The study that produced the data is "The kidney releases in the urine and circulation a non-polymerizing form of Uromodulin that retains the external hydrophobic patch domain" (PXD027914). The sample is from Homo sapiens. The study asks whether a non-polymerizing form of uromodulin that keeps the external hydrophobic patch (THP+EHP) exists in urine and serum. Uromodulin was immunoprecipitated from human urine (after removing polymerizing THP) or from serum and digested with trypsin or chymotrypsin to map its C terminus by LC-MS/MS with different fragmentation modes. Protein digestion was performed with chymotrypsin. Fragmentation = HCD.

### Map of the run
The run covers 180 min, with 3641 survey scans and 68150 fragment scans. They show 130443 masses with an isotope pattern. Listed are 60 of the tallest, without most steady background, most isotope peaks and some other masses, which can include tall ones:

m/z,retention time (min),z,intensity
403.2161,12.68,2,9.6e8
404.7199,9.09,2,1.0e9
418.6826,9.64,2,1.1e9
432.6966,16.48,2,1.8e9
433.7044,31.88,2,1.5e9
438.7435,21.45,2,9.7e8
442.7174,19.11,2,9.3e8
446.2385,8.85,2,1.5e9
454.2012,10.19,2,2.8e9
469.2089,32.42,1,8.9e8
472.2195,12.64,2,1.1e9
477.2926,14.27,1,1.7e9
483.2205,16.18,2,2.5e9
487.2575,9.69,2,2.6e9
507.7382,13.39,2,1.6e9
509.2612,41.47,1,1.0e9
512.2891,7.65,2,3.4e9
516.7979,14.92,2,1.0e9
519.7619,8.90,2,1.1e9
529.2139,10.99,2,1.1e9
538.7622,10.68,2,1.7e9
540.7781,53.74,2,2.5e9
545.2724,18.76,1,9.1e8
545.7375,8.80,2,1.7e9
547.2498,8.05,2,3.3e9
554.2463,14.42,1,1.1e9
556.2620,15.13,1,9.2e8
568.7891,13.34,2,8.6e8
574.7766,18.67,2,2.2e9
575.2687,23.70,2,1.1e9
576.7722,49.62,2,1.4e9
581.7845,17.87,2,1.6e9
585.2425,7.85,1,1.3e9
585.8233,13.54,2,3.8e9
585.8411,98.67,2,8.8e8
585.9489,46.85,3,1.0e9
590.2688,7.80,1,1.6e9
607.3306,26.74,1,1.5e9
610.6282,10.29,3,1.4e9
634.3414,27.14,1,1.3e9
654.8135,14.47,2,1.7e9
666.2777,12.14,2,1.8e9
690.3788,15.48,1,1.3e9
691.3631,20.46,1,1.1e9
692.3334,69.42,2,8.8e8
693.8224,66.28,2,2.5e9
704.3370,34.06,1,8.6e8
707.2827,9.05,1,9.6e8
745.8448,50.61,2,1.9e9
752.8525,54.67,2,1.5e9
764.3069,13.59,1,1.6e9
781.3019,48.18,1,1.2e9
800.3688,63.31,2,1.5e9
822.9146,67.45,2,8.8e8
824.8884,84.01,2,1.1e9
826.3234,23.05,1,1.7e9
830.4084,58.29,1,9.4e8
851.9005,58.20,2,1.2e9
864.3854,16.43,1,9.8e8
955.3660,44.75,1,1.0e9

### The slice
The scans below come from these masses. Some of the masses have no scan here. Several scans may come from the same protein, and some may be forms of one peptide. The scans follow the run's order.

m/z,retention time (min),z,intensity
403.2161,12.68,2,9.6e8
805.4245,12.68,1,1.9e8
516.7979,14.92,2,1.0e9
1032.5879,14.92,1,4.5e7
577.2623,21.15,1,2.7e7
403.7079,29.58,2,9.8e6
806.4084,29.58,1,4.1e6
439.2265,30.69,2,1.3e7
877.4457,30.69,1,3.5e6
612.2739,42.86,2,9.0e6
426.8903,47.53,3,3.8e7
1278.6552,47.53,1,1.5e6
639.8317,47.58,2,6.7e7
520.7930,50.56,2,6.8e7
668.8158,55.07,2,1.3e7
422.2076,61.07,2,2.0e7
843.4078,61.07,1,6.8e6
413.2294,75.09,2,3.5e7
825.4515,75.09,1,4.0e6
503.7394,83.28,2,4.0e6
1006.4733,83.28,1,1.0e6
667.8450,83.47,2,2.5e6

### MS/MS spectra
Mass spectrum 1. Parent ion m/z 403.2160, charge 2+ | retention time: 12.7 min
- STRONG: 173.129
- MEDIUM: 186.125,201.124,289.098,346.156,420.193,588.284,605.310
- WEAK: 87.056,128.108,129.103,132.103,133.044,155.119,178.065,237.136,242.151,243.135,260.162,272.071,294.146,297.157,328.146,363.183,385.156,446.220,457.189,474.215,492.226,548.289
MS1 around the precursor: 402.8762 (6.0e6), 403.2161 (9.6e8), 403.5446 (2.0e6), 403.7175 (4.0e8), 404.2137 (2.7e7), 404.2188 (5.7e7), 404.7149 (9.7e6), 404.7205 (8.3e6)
Identified fragments:
- 173.129: a2
- 605.310: y5
- 289.098: internal C(cam)Q
- 201.124: b2
- 346.156: internal GKC(cam)
- 186.125: internal GK
- 420.193: y3
- 588.284: y5-NH3
- 133.044: C(cam) immonium
- 132.103: y1
- 474.215: internal GKC(cam)Q
- 243.135: y2-NH3
- 242.151: y2-H2O
- 260.162: y2
- 548.289: y4
Sequence: SLGKC(cam)QL, very strong, 99%

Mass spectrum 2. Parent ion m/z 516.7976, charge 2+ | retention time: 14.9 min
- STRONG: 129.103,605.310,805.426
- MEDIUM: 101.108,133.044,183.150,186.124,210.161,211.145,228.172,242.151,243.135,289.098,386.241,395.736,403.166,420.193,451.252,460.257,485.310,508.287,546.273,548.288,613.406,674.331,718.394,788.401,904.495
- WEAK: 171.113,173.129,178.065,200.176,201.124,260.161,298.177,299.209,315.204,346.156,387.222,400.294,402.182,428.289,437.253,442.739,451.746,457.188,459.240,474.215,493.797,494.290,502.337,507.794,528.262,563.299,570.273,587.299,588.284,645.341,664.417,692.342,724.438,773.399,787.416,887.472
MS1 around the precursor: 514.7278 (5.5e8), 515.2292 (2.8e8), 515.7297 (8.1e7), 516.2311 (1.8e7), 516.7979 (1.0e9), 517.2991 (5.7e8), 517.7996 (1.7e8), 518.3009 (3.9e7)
Against scan 1, this peptide measures about 227.16 Da heavier. Recurring here: scan 1's y2, y3, y4 and y5. Moved by the same mass: that scan's b2 to 428.289 (b4 here).
Identified fragments:
- 805.426: y7
- 605.310: y5
- 904.495: y8
- 186.124: internal GK
- 228.172: b2
- 420.193: y3
- 508.287: p-NH3++
- 718.394: y6
- 289.098: internal C(cam)Q
- 133.044: C(cam) immonium
- 548.288: y4
- 242.151: y2-H2O
- 485.310: b5
- 210.161: b2-H2O
- 788.401: y7-NH3
- 386.241: internal SLGK
- 613.406: b6
- 211.145: b2-NH3
- 101.108: a1
- 403.166: y3-NH3
- 243.135: y2-NH3
- 451.252: b8++
- 428.289: b4
- 442.739: b8-NH3++
- 400.294: a4
- 507.794: p-H2O++
- 200.176: a2
- 315.204: b3
- 260.161: y2
- 787.416: y7-H2O
- 588.284: y5-NH3
- 402.182: y3-H2O
- 171.113: internal LG
- 173.129: internal SL-CO
- 474.215: internal GKC(cam)Q
- 346.156: internal GKC(cam)
- 299.209: internal LGK
- 201.124: internal SL
- 887.472: y8-NH3
- 298.177: b3-NH3
- 387.222: b7++
- 459.240: internal LGKC(cam)
Sequence: KVSLGKC(cam)QL, very strong, 99%

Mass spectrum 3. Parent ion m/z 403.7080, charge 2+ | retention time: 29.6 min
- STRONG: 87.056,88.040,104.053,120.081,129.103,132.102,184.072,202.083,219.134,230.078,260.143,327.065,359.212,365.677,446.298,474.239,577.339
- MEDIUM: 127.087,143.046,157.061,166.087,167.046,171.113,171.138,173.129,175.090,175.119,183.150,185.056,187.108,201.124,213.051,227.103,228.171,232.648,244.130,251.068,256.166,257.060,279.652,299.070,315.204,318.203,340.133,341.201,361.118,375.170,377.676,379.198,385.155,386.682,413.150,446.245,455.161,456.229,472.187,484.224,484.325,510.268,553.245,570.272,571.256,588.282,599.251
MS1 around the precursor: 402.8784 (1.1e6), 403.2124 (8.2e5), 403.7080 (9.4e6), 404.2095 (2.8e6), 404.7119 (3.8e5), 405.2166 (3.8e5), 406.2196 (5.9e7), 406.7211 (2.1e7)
Identified fragments:
- 132.102: y1
- 446.298: y4
- 219.134: y2
- 87.056: a1
- 230.078: b2
- 88.040: D immonium
- 359.212: internal MKV
- 202.083: a2
- 474.239: internal DMKV
- 577.339: y5
- 104.053: M immonium
- 201.124: y2-H2O
- 571.256: b5-NH3
- 361.118: b3
- 446.245: internal MKVS
- 213.051: b2-NH3
- 375.170: internal DMK
- 472.187: b4-NH3
- 318.203: y3
- 315.204: internal KVS
- 588.282: b5
- 570.272: b5-H2O
Sequence: NDMKVSL, very strong, 99%

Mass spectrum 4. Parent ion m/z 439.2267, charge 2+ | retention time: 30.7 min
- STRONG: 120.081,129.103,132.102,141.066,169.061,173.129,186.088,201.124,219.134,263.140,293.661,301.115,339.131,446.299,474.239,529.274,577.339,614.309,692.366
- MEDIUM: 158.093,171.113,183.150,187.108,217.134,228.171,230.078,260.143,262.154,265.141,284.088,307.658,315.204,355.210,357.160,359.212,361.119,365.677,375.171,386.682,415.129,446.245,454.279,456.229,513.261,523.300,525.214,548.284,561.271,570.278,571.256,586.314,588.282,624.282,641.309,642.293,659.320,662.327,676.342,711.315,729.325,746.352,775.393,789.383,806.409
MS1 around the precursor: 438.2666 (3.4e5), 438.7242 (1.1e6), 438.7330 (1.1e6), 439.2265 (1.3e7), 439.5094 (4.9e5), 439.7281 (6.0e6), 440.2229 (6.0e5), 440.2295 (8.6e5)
Compared with scan 3, this peptide measures about 71.04 Da heavier. The peaks in common include scan 3's y1, y2, y4 and y5. Moved by the same mass: that scan's b2 to 301.115 (b3 here), b5 to 659.320 (b6 here).
Identified fragments:
- 474.239: internal DMKV
- 132.102: y1
- 186.088: b2
- 219.134: y2
- 169.061: b2-NH3
- 446.299: y4
- 692.366: y6
- 301.115: b3
- 577.339: y5
- 201.124: y2-H2O
- 642.293: b6-NH3
- 375.171: internal DMK
- 284.088: b3-NH3
- 359.212: internal MKV
- 158.093: a2
- 729.325: b7-NH3
- 446.245: internal MKVS
- 415.129: b4-NH3
- 659.320: b6
- 361.119: internal NDM
- 806.409: y7
- 641.309: b6-H2O
- 746.352: b7
- 789.383: y7-NH3
- 315.204: internal KVS
Sequence: ANDMKVSL, very strong, 99%

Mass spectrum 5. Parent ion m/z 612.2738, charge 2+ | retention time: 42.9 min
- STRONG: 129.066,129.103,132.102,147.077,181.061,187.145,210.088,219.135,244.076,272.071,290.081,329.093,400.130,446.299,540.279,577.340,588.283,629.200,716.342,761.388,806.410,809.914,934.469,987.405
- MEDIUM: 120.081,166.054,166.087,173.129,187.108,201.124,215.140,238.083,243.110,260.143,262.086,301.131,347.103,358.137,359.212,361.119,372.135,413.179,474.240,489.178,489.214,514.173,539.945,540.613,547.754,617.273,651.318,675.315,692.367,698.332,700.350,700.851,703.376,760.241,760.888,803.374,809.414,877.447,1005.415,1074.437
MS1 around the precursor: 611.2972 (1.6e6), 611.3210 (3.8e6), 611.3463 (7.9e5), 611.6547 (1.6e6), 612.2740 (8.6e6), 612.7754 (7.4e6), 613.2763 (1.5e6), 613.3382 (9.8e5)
Compared with scan 4, this peptide measures about 346.09 Da heavier. The peaks in common include scan 4's y1, y2, y4, y5, y6 and y7. Moved by the same mass: scan 4's b6 to 1005.415 (b9 here).
Identified fragments:
- 329.093: b3-H2O
- 219.135: y2
- 629.200: b6-H2O
- 934.469: y9
- 129.066: internal GA
- 272.071: b2-H2O
- 132.102: y1
- 987.405: b9-H2O
- 806.410: y7
- 290.081: b2
- 446.299: y4
- 577.340: y5
- 400.130: b4-H2O
- 692.367: y6
- 1005.415: b9
- 260.143: internal MK
- 760.241: b7-H2O
- 474.240: internal DMKV
- 201.124: y2-H2O
- 361.119: internal NDM
- 262.086: a2
- 187.108: internal VS
- 347.103: b3
- 358.137: internal GAND
- 514.173: b5-H2O
- 877.447: y8
- 489.214: internal NDMK
- 359.212: internal MKV
- 243.110: internal GAN
- 1074.437: b10-H2O
- 547.754: y10++
Sequence: EC(cam)GANDMKVSL, very strong, 99%

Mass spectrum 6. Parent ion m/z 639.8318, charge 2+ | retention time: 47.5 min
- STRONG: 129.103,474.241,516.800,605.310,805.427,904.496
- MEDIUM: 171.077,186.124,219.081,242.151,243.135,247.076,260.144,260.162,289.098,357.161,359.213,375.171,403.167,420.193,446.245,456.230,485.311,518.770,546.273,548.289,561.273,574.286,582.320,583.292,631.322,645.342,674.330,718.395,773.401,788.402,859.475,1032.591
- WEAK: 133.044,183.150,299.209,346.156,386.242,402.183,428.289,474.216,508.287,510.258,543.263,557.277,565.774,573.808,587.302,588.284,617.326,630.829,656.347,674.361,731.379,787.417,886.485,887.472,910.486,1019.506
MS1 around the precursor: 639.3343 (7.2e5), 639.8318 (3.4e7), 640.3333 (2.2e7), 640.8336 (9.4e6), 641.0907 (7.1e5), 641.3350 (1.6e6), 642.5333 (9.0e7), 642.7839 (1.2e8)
Against scan 2, the neutral mass is about 246.07 Da heavier. Shared peaks include that scan's y2, y3, y4, y5, y6, y7 and y8. Shifted by that mass: that scan's b2 to 474.241 (b4 here), b3 to 561.273 (b5 here), b4 to 674.361 (b6 here), b5 to 731.379 (b7 here), b6 to 859.475 (b8 here).
Identified fragments:
- 805.427: y7
- 474.241: b4
- 904.496: y8
- 605.310: y5
- 516.800: y9++
- 219.081: a2
- 582.320: y10++
- 718.395: y6
- 420.193: y3
- 456.230: b4-H2O
- 375.171: b3
- 186.124: internal GK
- 631.322: p-NH3++
- 289.098: internal C(cam)Q
- 561.273: b5
- 242.151: y2-H2O
- 548.289: y4
- 1032.591: y9
- 574.286: b10++
- 243.135: y2-NH3
- 260.144: internal MK
- 859.475: b8
- 357.161: b3-H2O
- 403.167: y3-NH3
- 247.076: b2
- 788.402: y7-NH3
- 260.162: y2
- 446.245: a4
- 359.213: internal MKV
- 674.361: b6
- 386.242: internal SLGK
- 133.044: C(cam) immonium
- 588.284: y5-NH3
- 630.829: p-H2O++
- 887.472: y8-NH3
- 402.183: y3-H2O
- 508.287: y9-NH3++
- 656.347: b6-H2O
- 428.289: internal KVSL
- 787.417: y7-H2O
- 731.379: b7
- 1019.506: b9
- 474.216: internal GKC(cam)Q
- 886.485: y8-H2O
- 565.774: b10-NH3++
- 543.263: b5-H2O
- 299.209: internal LGK
- 573.808: y10-NH3++
- 510.258: b9++
- 346.156: internal GKC(cam)
Sequence: DMKVSLGKC(cam)QL, very strong, 99%

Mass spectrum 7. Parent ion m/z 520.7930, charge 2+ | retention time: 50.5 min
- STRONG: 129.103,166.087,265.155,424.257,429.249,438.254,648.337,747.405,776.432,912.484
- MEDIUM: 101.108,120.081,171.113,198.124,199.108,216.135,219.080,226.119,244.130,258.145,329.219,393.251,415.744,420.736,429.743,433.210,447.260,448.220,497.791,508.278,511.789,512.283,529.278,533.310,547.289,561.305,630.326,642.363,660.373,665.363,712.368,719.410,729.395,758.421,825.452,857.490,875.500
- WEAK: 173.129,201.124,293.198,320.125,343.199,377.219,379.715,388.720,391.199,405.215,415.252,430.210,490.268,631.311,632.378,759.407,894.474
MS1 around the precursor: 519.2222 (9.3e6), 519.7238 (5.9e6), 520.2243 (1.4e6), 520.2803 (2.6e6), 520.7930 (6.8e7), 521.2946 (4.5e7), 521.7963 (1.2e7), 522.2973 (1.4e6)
Identified fragments:
- 776.432: b7
- 648.337: b6
- 438.254: b8++
- 166.087: y1
- 912.484: y8
- 429.249: b8-H2O++
- 265.155: y2
- 244.130: internal DK
- 875.500: b8
- 120.081: F immonium
- 712.368: y6
- 825.452: y7
- 533.310: b5
- 857.490: b8-H2O
- 216.135: b2
- 512.283: p-NH3++
- 429.743: b8-NH3++
- 511.789: p-H2O++
- 393.251: y3
- 329.219: b3
- 448.220: internal GFDK
- 258.145: internal SLG
- 433.210: internal LGFD
- 630.326: b6-H2O
- 101.108: a1
- 758.421: b7-H2O
- 198.124: b2-H2O
- 508.278: y4
- 199.108: b2-NH3
- 171.113: internal LG
- 201.124: internal SL
- 631.311: b6-NH3
- 759.407: b7-NH3
- 379.715: b7-H2O++
- 343.199: internal DKV
- 391.199: internal FDK
- 894.474: y8-H2O
- 490.268: y4-H2O
- 320.125: internal GFD
- 173.129: internal SL-CO
- 405.215: internal SLGF
- 388.720: b7++
Sequence: KSLGFDKVF, very strong, 99%

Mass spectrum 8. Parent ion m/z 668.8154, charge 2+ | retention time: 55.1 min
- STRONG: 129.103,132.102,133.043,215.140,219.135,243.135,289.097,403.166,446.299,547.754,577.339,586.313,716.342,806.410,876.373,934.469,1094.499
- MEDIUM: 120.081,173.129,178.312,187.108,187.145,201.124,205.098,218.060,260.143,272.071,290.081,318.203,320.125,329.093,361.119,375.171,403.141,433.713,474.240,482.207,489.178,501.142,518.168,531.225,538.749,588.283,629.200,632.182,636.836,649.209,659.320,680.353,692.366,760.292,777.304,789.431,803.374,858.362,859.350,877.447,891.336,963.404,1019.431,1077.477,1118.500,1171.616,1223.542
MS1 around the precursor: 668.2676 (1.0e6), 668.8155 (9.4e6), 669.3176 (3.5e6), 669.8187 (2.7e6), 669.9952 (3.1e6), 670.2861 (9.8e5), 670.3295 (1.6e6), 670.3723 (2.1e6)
Relative to scan 5, the neutral mass is about 113.08 Da heavier. The peaks in common include that scan's y2, y4, y5, y6, y7, y8, y9 and y10++. Moved by the same mass: scan 5's b2 to 403.166 (b3 here), b9 to 1118.500 (b10 here).
Identified fragments:
- 215.140: a2
- 219.135: y2
- 243.135: b2
- 1094.499: y10
- 133.043: C(cam) immonium
- 934.469: y9
- 446.299: y4
- 403.166: b3
- 289.097: internal C(cam)GA
- 547.754: y10++
- 806.410: y7
- 577.339: y5
- 132.102: y1
- 1118.500: b10
- 218.060: internal C(cam)G
- 692.366: y6
- 187.108: internal VS
- 760.292: b7
- 877.447: y8
- 260.143: internal MK
- 891.336: b8
- 403.141: internal C(cam)GAN
- 201.124: y2-H2O
- 1223.542: y11
- 361.119: internal NDM
- 1019.431: b9
- 1077.477: y10-NH3
- 375.171: a3
- 474.240: internal DMKV
- 318.203: y3
- 538.749: y10-H2O++
- 531.225: b5
- 272.071: internal EC(cam)-H2O
- 290.081: internal EC(cam)
Sequence: LEC(cam)GANDMKVSL, very strong, 99%

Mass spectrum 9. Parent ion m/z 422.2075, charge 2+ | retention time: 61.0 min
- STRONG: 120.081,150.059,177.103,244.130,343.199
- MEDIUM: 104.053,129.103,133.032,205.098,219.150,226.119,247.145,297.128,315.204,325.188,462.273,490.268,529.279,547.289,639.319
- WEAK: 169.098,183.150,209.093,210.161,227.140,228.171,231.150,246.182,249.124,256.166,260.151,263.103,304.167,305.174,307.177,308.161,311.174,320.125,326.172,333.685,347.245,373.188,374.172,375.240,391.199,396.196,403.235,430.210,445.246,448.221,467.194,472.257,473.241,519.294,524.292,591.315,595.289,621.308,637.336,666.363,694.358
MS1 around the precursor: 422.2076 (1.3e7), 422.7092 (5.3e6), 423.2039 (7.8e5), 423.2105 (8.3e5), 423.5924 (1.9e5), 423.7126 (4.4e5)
Identified fragments:
- 177.103: a2
- 120.081: F immonium
- 150.059: y1
- 343.199: internal DKV
- 244.130: internal DK
- 639.319: y5
- 547.289: b5
- 104.053: M immonium
- 297.128: y2
- 205.098: b2
- 490.268: internal FDKV
- 529.279: b5-H2O
- 247.145: internal VF
- 219.150: internal VF-CO
- 694.358: b6
- 391.199: internal FDK
- 524.292: y4
- 448.221: b4
- 519.294: a5
- 375.240: internal KVF
- 320.125: b3
- 430.210: b4-H2O
- 263.103: internal FD
- 666.363: a6
- 396.196: y3
- 228.171: internal KV
- 621.308: y5-H2O
Sequence: GFDKVFM, very strong, 99%

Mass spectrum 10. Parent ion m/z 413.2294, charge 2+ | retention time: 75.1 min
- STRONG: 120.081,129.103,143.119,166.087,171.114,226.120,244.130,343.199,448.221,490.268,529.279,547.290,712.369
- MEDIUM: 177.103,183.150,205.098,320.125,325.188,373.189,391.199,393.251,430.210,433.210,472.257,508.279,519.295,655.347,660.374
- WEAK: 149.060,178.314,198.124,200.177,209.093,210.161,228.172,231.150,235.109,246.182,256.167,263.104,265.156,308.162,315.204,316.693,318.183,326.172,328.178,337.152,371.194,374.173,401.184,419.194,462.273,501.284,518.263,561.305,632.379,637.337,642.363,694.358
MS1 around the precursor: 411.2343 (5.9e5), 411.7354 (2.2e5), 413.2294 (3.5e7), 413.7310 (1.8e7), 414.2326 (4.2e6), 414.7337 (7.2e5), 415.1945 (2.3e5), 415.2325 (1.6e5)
Against scan 7, this peptide measures about 215.13 Da lighter. Recurring here: that scan's y1, y2, y3, y4 and y6. Moved by the same mass: scan 7's b5 to 318.183 (b3 here), b6 to 433.210 (b4 here), b7 to 561.305 (b5 here), b8 to 660.374 (b6 here).
Identified fragments:
- 120.081: F immonium
- 171.114: b2
- 490.268: y4-H2O
- 166.087: y1
- 143.119: a2
- 448.221: internal GFDK
- 712.369: y6
- 343.199: internal DKV
- 391.199: internal FDK
- 393.251: y3
- 508.279: y4
- 320.125: internal GFD
- 655.347: y5
- 660.374: b6
- 433.210: b4
- 265.156: y2
- 642.363: b6-H2O
- 328.178: y5++
- 694.358: y6-H2O
- 561.305: b5
- 318.183: b3
- 632.379: a6
- 637.337: y5-H2O
Sequence: LGFDKVF, very strong, 99%

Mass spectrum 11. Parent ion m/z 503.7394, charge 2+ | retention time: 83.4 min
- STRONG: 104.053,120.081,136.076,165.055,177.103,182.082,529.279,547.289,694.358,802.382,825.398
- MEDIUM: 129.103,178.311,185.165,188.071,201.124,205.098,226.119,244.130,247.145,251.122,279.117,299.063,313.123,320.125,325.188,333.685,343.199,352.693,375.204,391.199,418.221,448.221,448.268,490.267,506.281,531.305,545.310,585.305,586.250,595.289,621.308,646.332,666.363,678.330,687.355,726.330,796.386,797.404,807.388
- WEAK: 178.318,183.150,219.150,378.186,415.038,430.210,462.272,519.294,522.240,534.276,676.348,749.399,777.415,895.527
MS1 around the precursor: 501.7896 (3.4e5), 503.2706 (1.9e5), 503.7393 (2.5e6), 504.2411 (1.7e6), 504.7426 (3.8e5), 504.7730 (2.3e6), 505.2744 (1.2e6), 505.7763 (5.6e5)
Compared with scan 9, the neutral mass is about 163.06 Da heavier. Shared peaks include that scan's b2, b3, b4, b5 and b6. Shifted by that mass: that scan's y1 to 313.123 (y2 here), y4 to 687.355 (y5 here), y5 to 802.382 (y6 here).
Identified fragments:
- 182.082: y1
- 177.103: a2
- 694.358: b6
- 136.076: Y immonium
- 120.081: F immonium
- 104.053: M immonium
- 802.382: y6
- 547.289: b5
- 825.398: b7
- 529.279: b5-H2O
- 205.098: b2
- 244.130: internal DK
- 313.123: y2
- 490.267: internal FDKV
- 666.363: a6
- 343.199: internal DKV
- 251.122: internal FM-CO
- 247.145: internal VF
- 448.221: b4
- 279.117: internal FM
- 687.355: y5
- 797.404: a7
- 320.125: b3
- 391.199: internal FDK
- 807.388: b7-H2O
- 506.281: internal KVFM
- 676.348: b6-H2O
- 519.294: a5
- 378.186: internal VFM
- 430.210: b4-H2O
- 219.150: internal VF-CO
Sequence: GFDKVFMY, very strong, 99%

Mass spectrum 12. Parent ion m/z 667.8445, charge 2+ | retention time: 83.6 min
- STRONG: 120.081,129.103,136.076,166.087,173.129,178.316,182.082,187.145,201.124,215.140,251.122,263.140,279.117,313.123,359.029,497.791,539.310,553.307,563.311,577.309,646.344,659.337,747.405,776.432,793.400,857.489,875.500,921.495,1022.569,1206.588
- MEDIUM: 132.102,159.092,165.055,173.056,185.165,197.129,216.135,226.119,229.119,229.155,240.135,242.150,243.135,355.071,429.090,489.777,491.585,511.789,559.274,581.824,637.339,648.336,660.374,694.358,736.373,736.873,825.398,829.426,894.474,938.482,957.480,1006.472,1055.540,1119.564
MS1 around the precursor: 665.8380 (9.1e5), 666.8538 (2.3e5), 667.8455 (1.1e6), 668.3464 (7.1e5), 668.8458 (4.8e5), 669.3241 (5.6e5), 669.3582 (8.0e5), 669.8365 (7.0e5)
Relative to scan 7, this peptide measures about 294.10 Da heavier. The peaks in common include scan 7's b2, b6, b7 and b8. Shifted by that mass: that scan's y6 to 1006.472 (y8 here), y7 to 1119.564 (y9 here), y8 to 1206.588 (y10 here).
Identified fragments:
- 120.081: F immonium
- 313.123: y2
- 182.082: y1
- 1022.569: b9
- 875.500: b8
- 136.076: Y immonium
- 577.309: b10++
- 857.489: b8-H2O
- 1206.588: y10
- 659.337: p-NH3++
- 776.432: b7
- 648.336: b6
- 1006.472: y8
- 216.135: b2
- 511.789: b9++
- 1119.564: y9
Sequence: KSLGFDKVFMY, very strong, 99%

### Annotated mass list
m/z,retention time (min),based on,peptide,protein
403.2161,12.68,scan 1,SLGKC(cam)QL,UMOD
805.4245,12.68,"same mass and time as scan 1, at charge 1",SLGKC(cam)QL,UMOD
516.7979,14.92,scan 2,KVSLGKC(cam)QL,UMOD
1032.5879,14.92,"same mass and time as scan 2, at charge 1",KVSLGKC(cam)QL,UMOD
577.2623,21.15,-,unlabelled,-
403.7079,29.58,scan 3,NDMKVSL,UMOD
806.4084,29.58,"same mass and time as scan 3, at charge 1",NDMKVSL,UMOD
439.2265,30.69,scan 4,ANDMKVSL,UMOD
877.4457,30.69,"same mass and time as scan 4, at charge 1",ANDMKVSL,UMOD
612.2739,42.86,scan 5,EC(cam)GANDMKVSL,UMOD
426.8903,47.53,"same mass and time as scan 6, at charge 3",DMKVSLGKC(cam)QL,UMOD
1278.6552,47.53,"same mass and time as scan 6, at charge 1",DMKVSLGKC(cam)QL,UMOD
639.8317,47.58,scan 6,DMKVSLGKC(cam)QL,UMOD
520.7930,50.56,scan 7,KSLGFDKVF,UMOD
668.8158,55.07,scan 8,LEC(cam)GANDMKVSL,UMOD
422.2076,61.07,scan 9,GFDKVFM,UMOD
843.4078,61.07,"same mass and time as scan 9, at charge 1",GFDKVFM,UMOD
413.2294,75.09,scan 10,LGFDKVF,UMOD
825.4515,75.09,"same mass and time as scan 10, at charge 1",LGFDKVF,UMOD
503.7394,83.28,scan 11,GFDKVFMY,UMOD
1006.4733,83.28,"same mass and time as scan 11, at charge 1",GFDKVFMY,UMOD
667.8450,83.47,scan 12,KSLGFDKVFMY,UMOD

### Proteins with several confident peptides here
- Scans 1, 2, 3, 4, 5, 6, 7, 8, 9, 10, 11 and 12: 12 peptides of Uromodulin (UMOD, P07911). These scans cover residues 333-360 of its 640 residues.